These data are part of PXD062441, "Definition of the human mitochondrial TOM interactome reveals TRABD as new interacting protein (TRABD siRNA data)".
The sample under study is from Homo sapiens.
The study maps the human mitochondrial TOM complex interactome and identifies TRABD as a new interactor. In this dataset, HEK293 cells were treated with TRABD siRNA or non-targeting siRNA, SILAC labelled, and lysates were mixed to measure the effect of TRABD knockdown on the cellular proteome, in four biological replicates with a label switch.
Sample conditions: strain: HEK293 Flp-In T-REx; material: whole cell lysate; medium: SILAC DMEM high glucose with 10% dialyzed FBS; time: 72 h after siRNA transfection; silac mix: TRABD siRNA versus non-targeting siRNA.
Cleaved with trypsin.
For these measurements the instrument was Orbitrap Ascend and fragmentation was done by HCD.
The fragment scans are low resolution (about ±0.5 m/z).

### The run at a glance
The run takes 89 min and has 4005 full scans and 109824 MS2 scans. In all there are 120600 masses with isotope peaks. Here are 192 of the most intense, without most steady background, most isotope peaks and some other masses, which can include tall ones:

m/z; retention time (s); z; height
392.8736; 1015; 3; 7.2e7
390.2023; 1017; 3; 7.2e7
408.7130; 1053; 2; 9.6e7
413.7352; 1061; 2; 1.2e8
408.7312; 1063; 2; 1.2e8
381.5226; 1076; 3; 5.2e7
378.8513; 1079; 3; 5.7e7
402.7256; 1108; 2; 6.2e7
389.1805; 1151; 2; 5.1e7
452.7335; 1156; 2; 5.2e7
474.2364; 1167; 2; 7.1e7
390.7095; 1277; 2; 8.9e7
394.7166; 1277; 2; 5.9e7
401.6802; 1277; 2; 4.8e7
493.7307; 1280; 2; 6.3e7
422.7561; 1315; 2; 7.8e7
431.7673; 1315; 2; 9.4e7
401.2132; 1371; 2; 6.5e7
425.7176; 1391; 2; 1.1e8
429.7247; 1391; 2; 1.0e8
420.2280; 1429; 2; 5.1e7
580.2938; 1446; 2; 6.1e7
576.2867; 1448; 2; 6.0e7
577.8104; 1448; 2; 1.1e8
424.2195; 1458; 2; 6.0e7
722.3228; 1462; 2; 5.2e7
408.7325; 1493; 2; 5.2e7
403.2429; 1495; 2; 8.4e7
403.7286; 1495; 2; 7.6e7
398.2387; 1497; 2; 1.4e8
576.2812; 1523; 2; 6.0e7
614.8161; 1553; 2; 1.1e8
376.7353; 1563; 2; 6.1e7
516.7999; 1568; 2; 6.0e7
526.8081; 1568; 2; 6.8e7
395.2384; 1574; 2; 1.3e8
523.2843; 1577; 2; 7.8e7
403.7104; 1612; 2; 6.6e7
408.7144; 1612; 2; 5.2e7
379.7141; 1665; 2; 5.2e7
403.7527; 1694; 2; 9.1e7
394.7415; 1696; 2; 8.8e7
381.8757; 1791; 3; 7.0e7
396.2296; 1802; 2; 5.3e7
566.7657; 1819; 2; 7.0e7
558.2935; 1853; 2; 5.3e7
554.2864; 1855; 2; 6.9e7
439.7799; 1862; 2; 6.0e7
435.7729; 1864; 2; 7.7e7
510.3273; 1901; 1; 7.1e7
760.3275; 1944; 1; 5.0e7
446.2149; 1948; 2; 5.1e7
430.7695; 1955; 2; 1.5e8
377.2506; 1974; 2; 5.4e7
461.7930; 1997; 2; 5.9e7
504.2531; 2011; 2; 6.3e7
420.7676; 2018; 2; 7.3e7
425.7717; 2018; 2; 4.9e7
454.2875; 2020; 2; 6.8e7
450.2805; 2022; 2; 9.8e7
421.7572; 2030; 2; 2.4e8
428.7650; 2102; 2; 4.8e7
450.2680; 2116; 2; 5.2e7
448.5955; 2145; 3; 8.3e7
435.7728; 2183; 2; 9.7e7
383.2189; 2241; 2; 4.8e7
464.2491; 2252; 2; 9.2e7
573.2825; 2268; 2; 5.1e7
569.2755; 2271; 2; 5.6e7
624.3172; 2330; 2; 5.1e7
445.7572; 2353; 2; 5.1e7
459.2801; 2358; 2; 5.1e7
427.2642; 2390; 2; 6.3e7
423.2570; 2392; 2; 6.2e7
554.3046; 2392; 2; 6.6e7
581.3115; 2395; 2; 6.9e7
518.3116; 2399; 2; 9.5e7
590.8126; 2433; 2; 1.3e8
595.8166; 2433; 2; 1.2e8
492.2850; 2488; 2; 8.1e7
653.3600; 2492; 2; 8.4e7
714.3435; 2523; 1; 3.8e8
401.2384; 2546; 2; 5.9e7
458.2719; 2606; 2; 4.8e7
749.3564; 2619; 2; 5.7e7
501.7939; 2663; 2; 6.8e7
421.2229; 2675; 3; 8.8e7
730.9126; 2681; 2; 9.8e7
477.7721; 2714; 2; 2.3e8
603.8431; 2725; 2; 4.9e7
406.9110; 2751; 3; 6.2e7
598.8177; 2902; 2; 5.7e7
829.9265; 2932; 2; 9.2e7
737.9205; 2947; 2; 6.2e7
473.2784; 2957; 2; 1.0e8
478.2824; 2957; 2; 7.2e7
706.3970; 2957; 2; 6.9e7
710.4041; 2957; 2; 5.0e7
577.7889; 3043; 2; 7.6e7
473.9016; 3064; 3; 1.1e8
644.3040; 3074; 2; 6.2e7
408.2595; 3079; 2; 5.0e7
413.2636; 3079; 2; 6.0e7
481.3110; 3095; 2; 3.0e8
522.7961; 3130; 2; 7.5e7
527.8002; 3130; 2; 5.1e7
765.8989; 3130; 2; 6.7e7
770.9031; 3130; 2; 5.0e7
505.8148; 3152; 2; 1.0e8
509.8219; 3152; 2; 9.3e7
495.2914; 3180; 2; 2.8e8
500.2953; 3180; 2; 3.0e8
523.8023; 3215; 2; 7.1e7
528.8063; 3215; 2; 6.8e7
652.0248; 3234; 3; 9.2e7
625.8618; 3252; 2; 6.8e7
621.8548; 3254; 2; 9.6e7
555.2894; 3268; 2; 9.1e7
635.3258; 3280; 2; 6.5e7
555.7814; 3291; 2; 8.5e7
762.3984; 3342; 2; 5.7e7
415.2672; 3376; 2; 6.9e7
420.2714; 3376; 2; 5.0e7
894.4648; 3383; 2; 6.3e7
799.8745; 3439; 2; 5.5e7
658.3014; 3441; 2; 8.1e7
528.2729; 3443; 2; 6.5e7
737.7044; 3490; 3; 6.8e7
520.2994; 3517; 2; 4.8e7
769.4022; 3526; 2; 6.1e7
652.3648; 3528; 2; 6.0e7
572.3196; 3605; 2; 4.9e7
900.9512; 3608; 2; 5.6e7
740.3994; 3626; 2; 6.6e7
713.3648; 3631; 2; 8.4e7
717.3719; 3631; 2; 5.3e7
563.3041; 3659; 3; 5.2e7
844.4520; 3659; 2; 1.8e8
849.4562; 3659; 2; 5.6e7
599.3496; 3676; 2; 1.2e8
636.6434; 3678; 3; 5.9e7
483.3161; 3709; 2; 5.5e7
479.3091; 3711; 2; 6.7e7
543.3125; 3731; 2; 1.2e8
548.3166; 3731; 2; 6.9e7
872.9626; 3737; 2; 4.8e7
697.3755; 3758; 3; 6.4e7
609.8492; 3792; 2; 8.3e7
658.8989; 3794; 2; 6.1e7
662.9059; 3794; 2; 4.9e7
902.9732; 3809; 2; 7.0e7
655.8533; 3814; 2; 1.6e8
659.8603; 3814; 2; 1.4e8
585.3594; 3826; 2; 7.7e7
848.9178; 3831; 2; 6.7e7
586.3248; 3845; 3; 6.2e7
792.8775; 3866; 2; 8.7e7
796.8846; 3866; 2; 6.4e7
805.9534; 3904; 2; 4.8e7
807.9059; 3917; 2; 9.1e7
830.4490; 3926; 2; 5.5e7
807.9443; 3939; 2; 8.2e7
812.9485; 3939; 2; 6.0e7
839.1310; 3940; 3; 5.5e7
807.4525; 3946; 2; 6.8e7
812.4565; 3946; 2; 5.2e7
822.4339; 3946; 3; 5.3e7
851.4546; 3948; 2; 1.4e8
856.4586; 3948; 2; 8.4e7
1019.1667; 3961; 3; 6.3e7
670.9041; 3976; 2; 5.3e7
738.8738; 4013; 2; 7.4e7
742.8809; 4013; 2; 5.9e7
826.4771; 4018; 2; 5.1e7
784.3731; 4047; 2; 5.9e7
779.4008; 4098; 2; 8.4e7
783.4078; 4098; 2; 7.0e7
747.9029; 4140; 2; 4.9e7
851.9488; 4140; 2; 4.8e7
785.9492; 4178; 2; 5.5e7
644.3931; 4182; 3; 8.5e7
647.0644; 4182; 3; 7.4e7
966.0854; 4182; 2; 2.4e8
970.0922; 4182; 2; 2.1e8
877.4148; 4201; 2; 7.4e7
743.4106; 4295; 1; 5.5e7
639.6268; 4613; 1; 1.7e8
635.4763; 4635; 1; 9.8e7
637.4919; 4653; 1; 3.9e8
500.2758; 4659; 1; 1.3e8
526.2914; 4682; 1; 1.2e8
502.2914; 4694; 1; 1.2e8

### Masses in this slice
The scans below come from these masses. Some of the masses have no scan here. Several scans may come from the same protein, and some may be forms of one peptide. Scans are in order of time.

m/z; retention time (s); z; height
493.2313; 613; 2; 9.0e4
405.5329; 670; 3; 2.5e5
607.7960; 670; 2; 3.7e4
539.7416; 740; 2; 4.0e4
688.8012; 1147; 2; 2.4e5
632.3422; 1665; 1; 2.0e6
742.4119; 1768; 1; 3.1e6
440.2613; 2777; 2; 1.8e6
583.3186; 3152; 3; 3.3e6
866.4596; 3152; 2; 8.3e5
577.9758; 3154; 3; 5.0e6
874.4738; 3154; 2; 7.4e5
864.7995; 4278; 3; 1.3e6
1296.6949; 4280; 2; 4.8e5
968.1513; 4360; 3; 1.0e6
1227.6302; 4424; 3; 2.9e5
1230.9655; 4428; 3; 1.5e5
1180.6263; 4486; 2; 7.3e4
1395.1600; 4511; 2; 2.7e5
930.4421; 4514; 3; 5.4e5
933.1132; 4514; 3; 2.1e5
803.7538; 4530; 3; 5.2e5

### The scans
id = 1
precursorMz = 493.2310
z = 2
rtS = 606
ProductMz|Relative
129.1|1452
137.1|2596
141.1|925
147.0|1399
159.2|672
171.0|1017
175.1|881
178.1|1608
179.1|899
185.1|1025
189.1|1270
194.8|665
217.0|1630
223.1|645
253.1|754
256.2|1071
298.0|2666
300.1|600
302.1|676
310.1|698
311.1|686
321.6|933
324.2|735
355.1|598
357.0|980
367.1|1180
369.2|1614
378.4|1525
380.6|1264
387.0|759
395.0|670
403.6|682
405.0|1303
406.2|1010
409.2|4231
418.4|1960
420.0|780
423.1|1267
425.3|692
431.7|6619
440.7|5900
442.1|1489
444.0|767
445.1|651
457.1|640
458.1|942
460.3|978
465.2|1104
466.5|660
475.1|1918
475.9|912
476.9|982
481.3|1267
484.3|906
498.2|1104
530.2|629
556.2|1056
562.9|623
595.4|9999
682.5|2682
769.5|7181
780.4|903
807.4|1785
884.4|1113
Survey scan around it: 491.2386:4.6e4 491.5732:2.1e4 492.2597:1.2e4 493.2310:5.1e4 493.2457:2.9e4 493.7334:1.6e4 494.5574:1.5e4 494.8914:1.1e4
What it could be:
- TDSSPNQAR[+10.0083] (99%)
Source protein: Polypyrimidine tract-binding protein 1 (PTBP1, P26599)
Fragment ions: y1 = 185.1, y2 = 256.2, y4 = 498.2, y5 = 595.4, y6 = 682.5, y7 = 769.5, y8 = 884.4, b2 = 217.0, y4-NH3 = 481.3, a2 = 189.1, precursor-H2O^2+ = 484.3

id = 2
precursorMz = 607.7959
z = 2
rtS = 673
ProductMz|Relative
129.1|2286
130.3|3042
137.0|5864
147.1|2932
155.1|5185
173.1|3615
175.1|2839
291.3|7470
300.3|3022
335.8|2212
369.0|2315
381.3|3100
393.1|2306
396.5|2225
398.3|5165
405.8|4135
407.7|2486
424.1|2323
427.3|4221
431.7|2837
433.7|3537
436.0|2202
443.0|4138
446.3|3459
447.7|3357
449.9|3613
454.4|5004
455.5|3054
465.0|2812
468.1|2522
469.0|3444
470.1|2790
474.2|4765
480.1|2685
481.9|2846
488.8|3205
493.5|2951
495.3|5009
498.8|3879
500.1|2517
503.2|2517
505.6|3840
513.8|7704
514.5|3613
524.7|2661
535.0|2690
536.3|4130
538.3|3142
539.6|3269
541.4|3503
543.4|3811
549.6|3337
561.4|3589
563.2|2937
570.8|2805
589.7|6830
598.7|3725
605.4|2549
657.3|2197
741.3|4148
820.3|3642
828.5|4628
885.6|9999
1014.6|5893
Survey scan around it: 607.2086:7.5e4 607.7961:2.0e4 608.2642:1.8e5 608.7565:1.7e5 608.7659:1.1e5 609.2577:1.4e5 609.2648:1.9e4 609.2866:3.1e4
What it could be:
- EAEGSSAEYK[+8.0142]K[+8.0142] (99%)
Source protein: Nuclear autoantigenic sperm protein (NASP, P49321)
Fragment ions: y1 = 155.1, y2 = 291.3, y3 = 454.4, y7 = 828.5, y8 = 885.6, y9 = 1014.6, y10^2+ = 543.4, b5 = 474.2, b6 = 561.4, a2 = 173.1, precursor-H2O^2+ = 598.7

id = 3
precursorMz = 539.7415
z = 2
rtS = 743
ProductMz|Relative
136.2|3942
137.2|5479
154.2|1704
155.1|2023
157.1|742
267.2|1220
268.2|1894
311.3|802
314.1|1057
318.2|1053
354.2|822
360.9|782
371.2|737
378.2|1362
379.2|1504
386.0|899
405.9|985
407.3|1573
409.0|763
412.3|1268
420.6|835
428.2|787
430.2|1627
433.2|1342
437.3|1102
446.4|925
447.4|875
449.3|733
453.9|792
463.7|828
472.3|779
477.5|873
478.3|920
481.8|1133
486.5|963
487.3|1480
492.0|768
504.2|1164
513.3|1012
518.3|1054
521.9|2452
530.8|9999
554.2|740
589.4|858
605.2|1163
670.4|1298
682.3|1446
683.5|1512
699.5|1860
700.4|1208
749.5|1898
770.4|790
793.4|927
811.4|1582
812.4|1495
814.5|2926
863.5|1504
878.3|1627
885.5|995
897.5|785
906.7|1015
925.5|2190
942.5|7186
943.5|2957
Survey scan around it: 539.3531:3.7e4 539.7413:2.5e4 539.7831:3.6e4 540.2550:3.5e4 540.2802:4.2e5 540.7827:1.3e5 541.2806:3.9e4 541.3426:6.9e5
Against scan 2, this peptide measures about 136.11 Da lighter. The peaks in common include that scan's y1. Moved by the same mass: scan 2's y3 to 318.2 (y2 here), y8 to 749.5 (y7 here), y9 to 878.3 (y8 here).
What it could be:
- EAEGSSAEYK[+8.0142] (99%)
Source protein: Nuclear autoantigenic sperm protein (NASP, P49321)
Fragment ions: y1 = 155.1, y2 = 318.2, y4 = 518.3, y5 = 605.2, y7 = 749.5, y8 = 878.3, y1-H2O = 137.2, y3-NH3 = 430.2, precursor-H2O^2+ = 530.8, immonium Y = 136.2

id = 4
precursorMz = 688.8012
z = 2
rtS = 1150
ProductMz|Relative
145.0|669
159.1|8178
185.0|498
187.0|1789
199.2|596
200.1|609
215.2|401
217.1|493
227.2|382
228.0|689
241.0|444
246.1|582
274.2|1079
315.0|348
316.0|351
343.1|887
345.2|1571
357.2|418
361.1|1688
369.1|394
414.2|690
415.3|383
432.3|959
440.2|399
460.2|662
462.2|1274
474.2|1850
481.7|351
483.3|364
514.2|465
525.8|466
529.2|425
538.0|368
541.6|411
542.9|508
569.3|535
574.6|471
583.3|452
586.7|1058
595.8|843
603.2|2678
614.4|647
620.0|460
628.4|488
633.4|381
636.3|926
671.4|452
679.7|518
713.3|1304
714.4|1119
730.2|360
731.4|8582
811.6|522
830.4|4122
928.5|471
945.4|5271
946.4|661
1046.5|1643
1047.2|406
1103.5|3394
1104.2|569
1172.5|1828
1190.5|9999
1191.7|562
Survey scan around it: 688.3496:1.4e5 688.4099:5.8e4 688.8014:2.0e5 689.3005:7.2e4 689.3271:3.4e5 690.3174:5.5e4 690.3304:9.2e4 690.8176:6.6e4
What it could be:
- SVSGTDVQEEC[+57.0215]R[+10.0083] (99%)
Source protein: Nuclear autoantigenic sperm protein (NASP, P49321)
Fragment ions: y1 = 185.0, y2 = 345.2, y3 = 474.2, y4 = 603.2, y5 = 731.4, y6 = 830.4, y7 = 945.4, y8 = 1046.5, y9 = 1103.5, y10 = 1190.5, y10^2+ = 595.8, b2 = 187.0, b3 = 274.2, b5 = 432.3, y5-H2O = 713.3, y7-NH3 = 928.5, y10-H2O = 1172.5, y10-H2O^2+ = 586.7, y11-H2O^2+ = 636.3, b5-H2O = 414.2, b6-H2O = 529.2, b7-H2O = 628.4, a2 = 159.1, y7 isotope = 946.4, y10 isotope = 1191.7

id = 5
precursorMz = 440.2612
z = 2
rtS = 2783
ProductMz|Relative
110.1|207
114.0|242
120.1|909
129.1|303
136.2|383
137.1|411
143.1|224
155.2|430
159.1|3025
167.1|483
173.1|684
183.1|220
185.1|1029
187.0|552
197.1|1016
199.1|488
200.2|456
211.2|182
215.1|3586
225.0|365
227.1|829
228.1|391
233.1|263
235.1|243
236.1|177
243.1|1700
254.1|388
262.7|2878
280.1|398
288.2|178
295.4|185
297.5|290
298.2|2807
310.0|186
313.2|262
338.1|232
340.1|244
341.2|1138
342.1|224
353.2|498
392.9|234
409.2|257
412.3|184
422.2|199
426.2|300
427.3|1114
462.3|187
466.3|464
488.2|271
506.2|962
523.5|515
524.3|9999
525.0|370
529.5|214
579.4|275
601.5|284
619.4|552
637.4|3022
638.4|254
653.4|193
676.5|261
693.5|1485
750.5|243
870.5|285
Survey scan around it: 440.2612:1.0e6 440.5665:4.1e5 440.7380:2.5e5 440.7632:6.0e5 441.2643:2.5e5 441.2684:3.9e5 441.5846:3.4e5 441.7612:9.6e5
What it could be:
- ELLPEIR[+10.0083] (99%)
Source protein: Nuclear autoantigenic sperm protein (NASP, P49321)
Fragment ions: y1 = 185.1, y2 = 298.2, y3 = 427.3, y4 = 524.3, y4^2+ = 262.7, y5 = 637.4, y6 = 750.5, b2 = 243.1, y1-H2O = 167.1, y2-H2O = 280.1, y3-H2O = 409.2, y4-H2O = 506.2, y5-H2O = 619.4, b2-H2O = 225.0, b3-H2O = 338.1, a2 = 215.1, y5 isotope = 638.4

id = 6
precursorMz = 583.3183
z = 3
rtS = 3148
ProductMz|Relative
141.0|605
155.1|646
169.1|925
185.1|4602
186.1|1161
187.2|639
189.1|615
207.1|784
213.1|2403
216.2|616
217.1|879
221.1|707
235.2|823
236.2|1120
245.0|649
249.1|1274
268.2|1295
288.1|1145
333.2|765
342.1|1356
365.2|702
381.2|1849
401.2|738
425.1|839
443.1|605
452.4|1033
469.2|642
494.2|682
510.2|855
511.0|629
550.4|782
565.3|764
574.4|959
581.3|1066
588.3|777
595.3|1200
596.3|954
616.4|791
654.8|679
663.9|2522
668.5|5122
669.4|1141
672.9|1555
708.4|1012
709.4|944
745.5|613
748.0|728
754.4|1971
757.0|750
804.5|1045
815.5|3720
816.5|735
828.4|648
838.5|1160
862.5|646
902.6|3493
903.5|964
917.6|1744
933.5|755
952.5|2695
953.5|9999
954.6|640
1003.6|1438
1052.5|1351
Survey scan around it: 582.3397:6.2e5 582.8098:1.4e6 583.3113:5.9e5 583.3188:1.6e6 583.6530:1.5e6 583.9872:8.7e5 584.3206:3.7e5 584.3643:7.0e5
What it could be:
- VK[+8.0142]PAPDETSFSEALLK[+8.0142] (99%)
Source protein: Interleukin enhancer-binding factor 2 (ILF2, Q12905)
Fragment ions: y1 = 155.1, y2 = 268.2, y3 = 381.2, y4 = 452.4, y5 = 581.3, y6 = 668.5, y7 = 815.5, y8 = 902.6, y9 = 1003.6, y12^2+ = 672.9, y13^2+ = 708.4, y14^2+ = 757.0, b2 = 236.2, b3 = 333.2, b6 = 616.4, b7 = 745.5, b9 = 933.5, y12-H2O^2+ = 663.9, y14-H2O^2+ = 748.0, b8-H2O = 828.4, y6 isotope = 669.4, y7 isotope = 816.5, y8 isotope = 903.5

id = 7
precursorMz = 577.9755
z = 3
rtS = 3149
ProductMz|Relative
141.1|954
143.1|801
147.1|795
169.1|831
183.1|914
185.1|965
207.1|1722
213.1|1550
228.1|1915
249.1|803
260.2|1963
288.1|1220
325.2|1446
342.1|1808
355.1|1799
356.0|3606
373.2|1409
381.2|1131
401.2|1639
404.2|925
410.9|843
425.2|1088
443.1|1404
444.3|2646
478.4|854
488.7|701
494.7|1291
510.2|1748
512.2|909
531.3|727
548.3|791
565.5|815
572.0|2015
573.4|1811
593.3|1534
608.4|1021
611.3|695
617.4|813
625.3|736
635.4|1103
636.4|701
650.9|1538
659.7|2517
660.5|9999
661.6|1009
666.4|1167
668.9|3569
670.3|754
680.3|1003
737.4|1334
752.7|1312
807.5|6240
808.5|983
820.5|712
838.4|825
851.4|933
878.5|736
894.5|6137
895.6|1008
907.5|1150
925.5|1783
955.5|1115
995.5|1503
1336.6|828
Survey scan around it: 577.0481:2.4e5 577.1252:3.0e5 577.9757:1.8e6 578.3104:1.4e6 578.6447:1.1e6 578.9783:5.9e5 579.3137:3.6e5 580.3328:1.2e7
What it could be:
- VKPAPDETSFSEALLK (99%)
Source protein: Interleukin enhancer-binding factor 2 (ILF2, Q12905)
Fragment ions: y1 = 147.1, y2 = 260.2, y3 = 373.2, y4 = 444.3, y5 = 573.4, y6 = 660.5, y7 = 807.5, y7^2+ = 404.2, y8 = 894.5, y9 = 995.5, y12 = 1336.6, y12^2+ = 668.9, b2 = 228.1, b3 = 325.2, b6 = 608.4, b7 = 737.4, b8 = 838.4, b9 = 925.5, b13^2+ = 680.3, y11-H2O^2+ = 611.3, b8-H2O = 820.5, b8-H2O^2+ = 410.9, b9-H2O = 907.5, y6 isotope = 661.6, y7 isotope = 808.5, y8 isotope = 895.6

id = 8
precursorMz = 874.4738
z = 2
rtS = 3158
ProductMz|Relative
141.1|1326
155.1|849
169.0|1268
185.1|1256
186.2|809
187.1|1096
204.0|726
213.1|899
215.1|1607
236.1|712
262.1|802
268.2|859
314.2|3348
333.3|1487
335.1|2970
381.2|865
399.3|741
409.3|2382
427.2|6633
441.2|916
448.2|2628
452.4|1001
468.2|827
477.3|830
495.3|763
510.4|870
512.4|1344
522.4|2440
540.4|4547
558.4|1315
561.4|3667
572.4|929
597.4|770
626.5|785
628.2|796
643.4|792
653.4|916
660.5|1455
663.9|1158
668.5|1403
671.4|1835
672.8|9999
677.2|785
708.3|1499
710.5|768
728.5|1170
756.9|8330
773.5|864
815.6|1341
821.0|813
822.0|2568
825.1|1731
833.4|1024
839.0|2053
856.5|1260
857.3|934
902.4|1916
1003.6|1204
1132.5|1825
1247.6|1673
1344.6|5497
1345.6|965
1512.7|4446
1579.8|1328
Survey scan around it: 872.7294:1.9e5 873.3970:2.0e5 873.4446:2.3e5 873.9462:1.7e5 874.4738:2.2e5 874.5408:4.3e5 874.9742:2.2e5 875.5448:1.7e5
The same neutral mass as scan 6, in a different charge state and at about the same time. Shared peaks include that scan's y4, y6, y7, y8, y9, y12^2+, y13^2+ and y14^2+.
What it could be:
- VK[+8.0142]PAPDETSFSEALLK[+8.0142] (99%)
Source protein: Interleukin enhancer-binding factor 2 (ILF2, Q12905)
Fragment ions: y1 = 155.1, y2 = 268.2, y3 = 381.2, y4 = 452.4, y6 = 668.5, y7 = 815.6, y8 = 902.4, y9 = 1003.6, y10 = 1132.5, y11 = 1247.6, y12 = 1344.6, y12^2+ = 672.8, y13^2+ = 708.3, y14 = 1512.7, y14^2+ = 756.9, y15^2+ = 825.1, b2 = 236.1, b3 = 333.3, y12-H2O^2+ = 663.9, y12 isotope = 1345.6

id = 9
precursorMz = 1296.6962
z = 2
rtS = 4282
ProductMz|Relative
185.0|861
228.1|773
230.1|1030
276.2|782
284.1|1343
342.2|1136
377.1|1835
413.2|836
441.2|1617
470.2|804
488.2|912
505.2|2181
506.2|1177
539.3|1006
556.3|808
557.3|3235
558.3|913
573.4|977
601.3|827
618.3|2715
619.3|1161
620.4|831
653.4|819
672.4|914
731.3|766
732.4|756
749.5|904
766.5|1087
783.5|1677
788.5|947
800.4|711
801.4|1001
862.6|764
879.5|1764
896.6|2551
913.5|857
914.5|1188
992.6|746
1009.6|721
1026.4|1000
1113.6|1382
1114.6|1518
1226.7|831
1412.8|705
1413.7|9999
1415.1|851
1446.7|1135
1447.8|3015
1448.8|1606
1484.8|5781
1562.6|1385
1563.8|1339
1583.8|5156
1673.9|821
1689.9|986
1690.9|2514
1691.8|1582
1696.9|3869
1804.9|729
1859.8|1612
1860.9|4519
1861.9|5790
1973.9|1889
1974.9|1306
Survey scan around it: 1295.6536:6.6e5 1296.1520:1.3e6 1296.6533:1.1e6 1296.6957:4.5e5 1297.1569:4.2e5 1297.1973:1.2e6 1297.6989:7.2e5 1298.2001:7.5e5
What it could be:
- INNVIDNLIVAPGTFEVQIEEVR[+10.0083] (98%)
Source protein: Interleukin enhancer-binding factor 2 (ILF2, Q12905)
Fragment ions: y1 = 185.0, y2 = 284.1, y3 = 413.2, y12 = 1413.7, y13 = 1484.8, y14 = 1583.8, y15 = 1696.9, b2 = 228.1, b3 = 342.2, b4 = 441.2, b8 = 896.6, b9 = 1009.6, b8-NH3 = 879.5, b9-NH3 = 992.6, y6-NH3 or b7-NH3 = 766.5, y6 or b7 = 783.5

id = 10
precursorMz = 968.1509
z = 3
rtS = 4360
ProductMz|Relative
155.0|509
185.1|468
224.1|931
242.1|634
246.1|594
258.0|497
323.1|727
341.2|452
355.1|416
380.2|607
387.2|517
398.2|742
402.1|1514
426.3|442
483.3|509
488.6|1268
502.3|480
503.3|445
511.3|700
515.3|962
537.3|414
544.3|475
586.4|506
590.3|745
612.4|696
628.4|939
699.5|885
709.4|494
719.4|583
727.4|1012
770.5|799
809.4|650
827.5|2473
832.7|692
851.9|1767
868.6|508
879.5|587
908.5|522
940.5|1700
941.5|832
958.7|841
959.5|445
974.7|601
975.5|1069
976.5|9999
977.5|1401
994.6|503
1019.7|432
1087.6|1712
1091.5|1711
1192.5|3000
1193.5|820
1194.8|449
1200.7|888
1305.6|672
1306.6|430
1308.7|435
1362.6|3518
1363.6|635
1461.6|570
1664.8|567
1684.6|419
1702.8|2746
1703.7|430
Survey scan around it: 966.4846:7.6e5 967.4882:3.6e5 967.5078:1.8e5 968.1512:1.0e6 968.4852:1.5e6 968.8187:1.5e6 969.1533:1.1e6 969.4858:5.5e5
What it could be:
- C[+57.0215]LQILAAGLFLPGSVGITDPC[+57.0215]ESGNFR[+10.0083] (99%)
Source protein: Interleukin enhancer-binding factor 2 (ILF2, Q12905)
Fragment ions: y1 = 185.1, y3^2+ = 224.1, y5 = 590.3, y6 = 719.4, y7 = 879.5, y8 = 976.5, y9 = 1091.5, y10 = 1192.5, y11 = 1305.6, y12 = 1362.6, y13 = 1461.6, y16 = 1702.8, y16^2+ = 851.9, y17^2+ = 908.5, y23^2+ = 1194.8, b3 = 402.1, b4 = 515.3, b5 = 628.4, b6 = 699.5, b7 = 770.5, b8 = 827.5, b9 = 940.5, b10 = 1087.6, b11 = 1200.7, b8-H2O = 809.4, a2 = 246.1, b9 isotope = 941.5, y8 isotope = 977.5, y10 isotope = 1193.5, y11 isotope = 1306.6, y12 isotope = 1363.6, y16 isotope = 1703.7

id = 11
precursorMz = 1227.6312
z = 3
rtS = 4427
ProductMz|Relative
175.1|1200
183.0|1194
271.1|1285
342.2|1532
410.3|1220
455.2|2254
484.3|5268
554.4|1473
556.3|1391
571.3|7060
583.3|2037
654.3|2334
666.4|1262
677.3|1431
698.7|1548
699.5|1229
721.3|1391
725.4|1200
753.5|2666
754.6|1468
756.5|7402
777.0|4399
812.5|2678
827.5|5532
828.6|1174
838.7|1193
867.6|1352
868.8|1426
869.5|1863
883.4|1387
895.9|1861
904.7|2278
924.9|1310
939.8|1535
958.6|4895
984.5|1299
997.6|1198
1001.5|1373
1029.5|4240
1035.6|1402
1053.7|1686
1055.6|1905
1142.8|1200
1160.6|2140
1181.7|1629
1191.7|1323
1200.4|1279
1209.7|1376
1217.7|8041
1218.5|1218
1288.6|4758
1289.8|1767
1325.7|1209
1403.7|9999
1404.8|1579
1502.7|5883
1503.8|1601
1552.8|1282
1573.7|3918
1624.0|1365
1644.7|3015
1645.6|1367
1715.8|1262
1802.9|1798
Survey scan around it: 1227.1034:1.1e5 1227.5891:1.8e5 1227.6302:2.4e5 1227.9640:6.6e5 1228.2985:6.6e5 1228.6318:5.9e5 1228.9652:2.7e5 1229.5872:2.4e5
What it could be:
- AQAALQAVNSVQSGNLALAASAAAVDAGMAMAGQSPVLR (99%)
Source protein: Polypyrimidine tract-binding protein 1 (PTBP1, P26599)
Fragment ions: y1 = 175.1, y4 = 484.3, y5 = 571.3, y7 = 756.5, y8 = 827.5, y9 = 958.6, y10 = 1029.5, y11 = 1160.6, y12 = 1217.7, y13 = 1288.6, y14 = 1403.7, y15 = 1502.7, y16 = 1573.7, y17 = 1644.7, y18 = 1715.8, y19 = 1802.9, b3 = 271.1, b4 = 342.2, b5 = 455.2, b6 = 583.3, b7 = 654.3, b8 = 753.5, b9 = 867.6, b11 = 1053.7, b12 = 1181.7, b14 = 1325.7, b16 = 1552.8, b16^2+ = 777.0, b17^2+ = 812.5, b19^2+ = 904.7, b20^2+ = 939.8, y5-NH3 = 554.4, b2-NH3 = 183.0, b11-H2O = 1035.6, a8 = 725.4, b8 isotope = 754.6, y8 isotope = 828.6, y12 isotope = 1218.5, y13 isotope = 1289.8, y14 isotope = 1404.8, y15 isotope = 1503.8, y17 isotope = 1645.6

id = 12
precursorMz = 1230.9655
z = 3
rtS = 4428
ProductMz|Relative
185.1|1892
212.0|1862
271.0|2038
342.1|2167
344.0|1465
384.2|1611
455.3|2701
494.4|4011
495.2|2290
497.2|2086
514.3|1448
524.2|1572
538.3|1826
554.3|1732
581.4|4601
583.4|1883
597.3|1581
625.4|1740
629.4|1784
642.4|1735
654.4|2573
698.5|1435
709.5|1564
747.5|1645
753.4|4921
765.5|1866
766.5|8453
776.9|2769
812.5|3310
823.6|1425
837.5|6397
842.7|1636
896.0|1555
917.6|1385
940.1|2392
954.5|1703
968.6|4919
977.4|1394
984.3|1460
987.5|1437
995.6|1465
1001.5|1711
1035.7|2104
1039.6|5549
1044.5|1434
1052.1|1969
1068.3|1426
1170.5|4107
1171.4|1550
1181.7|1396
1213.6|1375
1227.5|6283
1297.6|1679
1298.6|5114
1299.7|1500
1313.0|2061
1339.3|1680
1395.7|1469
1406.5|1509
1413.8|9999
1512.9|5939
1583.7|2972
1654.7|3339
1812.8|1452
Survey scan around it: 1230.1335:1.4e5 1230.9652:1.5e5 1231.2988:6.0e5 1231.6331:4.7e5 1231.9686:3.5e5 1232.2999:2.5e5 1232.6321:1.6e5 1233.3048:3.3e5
Against scan 11, this peptide measures about 10.00 Da heavier. Shared peaks include scan 11's b5, b6, b7, b8, b12, b16^2+, b17^2+ and b20^2+. Moved by the same mass: that scan's y1 to 185.1, y4 to 494.4, y5 to 581.4, y7 to 766.5, y8 to 837.5.
What it could be:
- AQAALQAVNSVQSGNLALAASAAAVDAGMAMAGQSPVLR[+10.0083] (99%)
Source protein: Polypyrimidine tract-binding protein 1 (PTBP1, P26599)
Fragment ions: y1 = 185.1, y4 = 494.4, y5 = 581.4, y6 = 709.5, y7 = 766.5, y8 = 837.5, y9 = 968.6, y10 = 1039.6, y11 = 1170.5, y12 = 1227.5, y13 = 1298.6, y14 = 1413.8, y15 = 1512.9, y16 = 1583.7, y17 = 1654.7, y19 = 1812.8, b3 = 271.0, b4 = 342.1, b5 = 455.3, b6 = 583.4, b7 = 654.4, b8 = 753.4, b10 = 954.5, b12 = 1181.7, b16^2+ = 776.9, b17^2+ = 812.5, b20^2+ = 940.1, y14-H2O = 1395.7, y11 isotope = 1171.4, y13 isotope = 1299.7

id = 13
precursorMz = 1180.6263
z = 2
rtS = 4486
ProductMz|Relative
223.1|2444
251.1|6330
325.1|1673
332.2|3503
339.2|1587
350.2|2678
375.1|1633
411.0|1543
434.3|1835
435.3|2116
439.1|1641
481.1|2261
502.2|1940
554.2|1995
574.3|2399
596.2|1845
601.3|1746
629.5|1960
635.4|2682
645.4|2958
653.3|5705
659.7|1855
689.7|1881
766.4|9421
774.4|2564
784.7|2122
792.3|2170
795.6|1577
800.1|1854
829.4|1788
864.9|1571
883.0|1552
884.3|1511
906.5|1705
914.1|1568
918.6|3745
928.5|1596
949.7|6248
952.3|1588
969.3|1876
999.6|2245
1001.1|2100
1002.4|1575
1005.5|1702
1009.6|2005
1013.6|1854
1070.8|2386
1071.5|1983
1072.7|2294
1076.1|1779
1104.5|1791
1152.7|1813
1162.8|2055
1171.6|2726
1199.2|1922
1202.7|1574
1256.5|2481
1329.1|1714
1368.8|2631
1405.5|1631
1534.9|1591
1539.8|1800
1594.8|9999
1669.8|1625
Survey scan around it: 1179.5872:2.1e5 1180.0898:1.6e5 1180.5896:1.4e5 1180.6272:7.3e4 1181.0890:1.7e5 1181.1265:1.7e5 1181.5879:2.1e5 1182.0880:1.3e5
What it could be:
- HLVMGDIPAAVNAFQEAASLLGK[+8.0142] (99%)
Source protein: Nuclear autoantigenic sperm protein (NASP, P49321)
Fragment ions: y3 = 325.1, y6 = 596.2, y10 = 1071.5, y12 = 1256.5, y16 = 1594.8, b2 = 251.1, b3 = 350.2, b4 = 481.1, b6 = 653.3, b7 = 766.4, b10 = 1005.5, b11 = 1104.5, b18^2+ = 918.6, b3-H2O = 332.2, b6-H2O = 635.4, a2 = 223.1, a9 or y9-H2O = 906.5, precursor-H2O^2+ = 1171.6

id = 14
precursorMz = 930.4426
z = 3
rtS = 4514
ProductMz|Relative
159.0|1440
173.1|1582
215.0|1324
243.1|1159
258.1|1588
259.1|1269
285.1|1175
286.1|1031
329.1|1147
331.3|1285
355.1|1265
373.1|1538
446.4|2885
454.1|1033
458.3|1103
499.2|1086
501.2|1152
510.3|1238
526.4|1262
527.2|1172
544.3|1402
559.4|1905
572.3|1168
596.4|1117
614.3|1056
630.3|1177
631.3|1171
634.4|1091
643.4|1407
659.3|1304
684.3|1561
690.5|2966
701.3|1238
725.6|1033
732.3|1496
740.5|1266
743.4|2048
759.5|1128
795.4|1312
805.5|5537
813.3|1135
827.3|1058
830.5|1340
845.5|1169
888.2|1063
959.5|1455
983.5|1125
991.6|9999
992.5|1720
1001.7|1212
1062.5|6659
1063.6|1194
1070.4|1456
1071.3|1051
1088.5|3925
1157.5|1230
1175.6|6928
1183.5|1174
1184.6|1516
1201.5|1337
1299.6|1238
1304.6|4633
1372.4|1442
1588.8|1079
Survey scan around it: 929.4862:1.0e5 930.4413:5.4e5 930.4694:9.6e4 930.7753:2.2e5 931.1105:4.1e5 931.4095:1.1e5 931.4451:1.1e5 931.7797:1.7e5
What it could be:
- SLQENEEEEIGNLELAWDMLDLAK (99%)
Source protein: Nuclear autoantigenic sperm protein (NASP, P49321)
Fragment ions: y3 = 331.3, y4 = 446.4, y5 = 559.4, y6 = 690.5, y7 = 805.5, y8 = 991.6, y9 = 1062.5, y10 = 1175.6, y11 = 1304.6, y14 = 1588.8, y14^2+ = 795.4, b3 = 329.1, b4 = 458.3, b5 = 572.3, b6 = 701.3, b7 = 830.5, b8 = 959.5, b9 = 1088.5, b10 = 1201.5, b13^2+ = 743.4, b6-NH3 = 684.3, b7-NH3 = 813.3, b9-H2O = 1070.4, b10-H2O = 1183.5, b10-NH3 = 1184.6, a2 = 173.1, a5 = 544.3, immonium W = 159.0, y8 isotope = 992.5, y9 isotope = 1063.6, b9-H2O isotope = 1071.3

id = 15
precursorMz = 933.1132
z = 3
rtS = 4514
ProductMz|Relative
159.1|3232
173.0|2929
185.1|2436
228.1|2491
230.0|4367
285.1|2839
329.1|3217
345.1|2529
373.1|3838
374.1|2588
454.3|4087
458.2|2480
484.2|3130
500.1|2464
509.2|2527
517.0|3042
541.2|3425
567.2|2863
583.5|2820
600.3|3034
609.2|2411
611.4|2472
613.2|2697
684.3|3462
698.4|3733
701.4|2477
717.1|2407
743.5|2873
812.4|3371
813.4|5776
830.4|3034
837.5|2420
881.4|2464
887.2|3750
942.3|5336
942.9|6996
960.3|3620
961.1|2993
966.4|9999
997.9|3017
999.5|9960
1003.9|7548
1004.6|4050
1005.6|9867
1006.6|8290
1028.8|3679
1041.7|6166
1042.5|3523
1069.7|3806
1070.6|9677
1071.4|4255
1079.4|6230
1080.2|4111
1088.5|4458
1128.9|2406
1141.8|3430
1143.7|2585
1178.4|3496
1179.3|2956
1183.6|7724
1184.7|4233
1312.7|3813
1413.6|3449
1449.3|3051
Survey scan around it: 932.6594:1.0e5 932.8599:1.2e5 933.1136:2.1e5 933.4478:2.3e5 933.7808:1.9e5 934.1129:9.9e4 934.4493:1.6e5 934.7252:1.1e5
Relative to scan 14, the neutral mass is about 8.01 Da heavier. Shared peaks include that scan's b3, b4, b6, b7, b9 and b13^2+. Shifted by that mass: that scan's y4 to 454.3, y5 to 567.2, y6 to 698.4, y7 to 813.4, y8 to 999.5.
What it could be:
- SLQENEEEEIGNLELAWDMLDLAK[+8.0142] (99%)
Source protein: Nuclear autoantigenic sperm protein (NASP, P49321)
Fragment ions: y4 = 454.3, y5 = 567.2, y6 = 698.4, y7 = 813.4, y8 = 999.5, y8^2+ = 500.1, y9 = 1070.6, y10 = 1183.6, y11 = 1312.7, b3 = 329.1, b4 = 458.2, b6 = 701.4, b7 = 830.4, b9 = 1088.5, b13^2+ = 743.5, b6-NH3 = 684.3, b18-H2O^2+ = 1041.7, a2 = 173.0, immonium W = 159.1, y9 isotope = 1071.4, y10 isotope = 1184.7

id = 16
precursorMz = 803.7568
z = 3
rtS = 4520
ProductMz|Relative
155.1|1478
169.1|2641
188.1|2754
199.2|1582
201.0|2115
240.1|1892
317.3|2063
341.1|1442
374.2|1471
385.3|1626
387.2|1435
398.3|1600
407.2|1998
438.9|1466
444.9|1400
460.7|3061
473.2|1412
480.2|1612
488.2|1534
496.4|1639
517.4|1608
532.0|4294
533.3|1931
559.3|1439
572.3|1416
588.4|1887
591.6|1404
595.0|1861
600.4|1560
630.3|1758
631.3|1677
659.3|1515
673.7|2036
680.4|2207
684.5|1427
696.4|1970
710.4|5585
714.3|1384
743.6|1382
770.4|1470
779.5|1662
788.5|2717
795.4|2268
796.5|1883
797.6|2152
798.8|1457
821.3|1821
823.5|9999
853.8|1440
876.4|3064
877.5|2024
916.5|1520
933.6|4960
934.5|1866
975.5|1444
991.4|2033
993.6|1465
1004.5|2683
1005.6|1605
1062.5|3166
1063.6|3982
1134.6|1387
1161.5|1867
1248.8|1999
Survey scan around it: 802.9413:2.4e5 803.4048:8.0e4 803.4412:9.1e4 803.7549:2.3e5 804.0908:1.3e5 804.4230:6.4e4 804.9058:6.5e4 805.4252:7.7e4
What it could be:
- [+57.0215]-HLVMGDIPAAVNAFQEAASLLGK (50%)
- H[+57.0215]LVMGDIPAAVNAFQEAASLLGK (20%)
- other (30%)
Too few site-determining ions to place the modification firmly.
Source protein: Nuclear autoantigenic sperm protein (NASP, P49321), if the peptide is right
Fragment ions (best match): y3 = 317.3, y5 = 517.4, y6 = 588.4, y7 = 659.3, y8 = 788.5, y9 = 916.5, y10 = 1063.6, y11 = 1134.6, y12 = 1248.8, b3 = 407.2, b6 = 710.4, b7 = 823.5, b8^2+ = 460.7, b9 = 991.4, b9^2+ = 496.4, b10 = 1062.5, b10^2+ = 532.0, b11 = 1161.5, y8-H2O = 770.4

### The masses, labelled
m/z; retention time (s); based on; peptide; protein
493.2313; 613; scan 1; TDSSPNQAR[+10.0083]; PTBP1
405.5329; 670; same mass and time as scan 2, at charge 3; EAEGSSAEYK[+8.0142]K[+8.0142]; NASP
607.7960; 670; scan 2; EAEGSSAEYK[+8.0142]K[+8.0142]; NASP
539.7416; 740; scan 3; EAEGSSAEYK[+8.0142]; NASP
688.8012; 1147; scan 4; SVSGTDVQEEC[+57.0215]R[+10.0083]; NASP
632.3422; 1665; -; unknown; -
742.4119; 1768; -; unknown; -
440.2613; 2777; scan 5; ELLPEIR[+10.0083]; NASP
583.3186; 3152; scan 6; VK[+8.0142]PAPDETSFSEALLK[+8.0142]; ILF2
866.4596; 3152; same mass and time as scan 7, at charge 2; VKPAPDETSFSEALLK; ILF2
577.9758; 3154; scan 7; VKPAPDETSFSEALLK; ILF2
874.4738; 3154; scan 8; VK[+8.0142]PAPDETSFSEALLK[+8.0142]; ILF2
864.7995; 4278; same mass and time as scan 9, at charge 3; INNVIDNLIVAPGTFEVQIEEVR[+10.0083]; ILF2
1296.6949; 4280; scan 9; INNVIDNLIVAPGTFEVQIEEVR[+10.0083]; ILF2
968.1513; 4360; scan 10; C[+57.0215]LQILAAGLFLPGSVGITDPC[+57.0215]ESGNFR[+10.0083]; ILF2
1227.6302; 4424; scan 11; AQAALQAVNSVQSGNLALAASAAAVDAGMAMAGQSPVLR; PTBP1
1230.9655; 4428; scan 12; AQAALQAVNSVQSGNLALAASAAAVDAGMAMAGQSPVLR[+10.0083]; PTBP1
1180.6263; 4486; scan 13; HLVMGDIPAAVNAFQEAASLLGK[+8.0142]; NASP
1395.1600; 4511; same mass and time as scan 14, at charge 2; SLQENEEEEIGNLELAWDMLDLAK; NASP
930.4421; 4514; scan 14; SLQENEEEEIGNLELAWDMLDLAK; NASP
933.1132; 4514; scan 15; SLQENEEEEIGNLELAWDMLDLAK[+8.0142]; NASP
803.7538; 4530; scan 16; [+57.0215]-HLVMGDIPAAVNAFQEAASLLGK (only a guess); NASP, if the peptide is right

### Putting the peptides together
- Scans 1, 11 and 12: 2 peptides of Polypyrimidine tract-binding protein 1 (PTBP1, P26599). These scans cover residues 138-185 of its 557 residues.
- Scans 2, 3, 4, 5, 13, 14 and 15: 6 peptides of Nuclear autoantigenic sperm protein (NASP, P49321). These scans cover residues 53-75, 244-255, 503-526, 627-637 and 644-650 of its 788 residues. Scan 16 may belong here too.
- Scans 6, 7, 8, 9 and 10: 3 peptides of Interleukin enhancer-binding factor 2 (ILF2, Q12905). These scans cover residues 44-59, 81-103 and 271-297 of its 390 residues.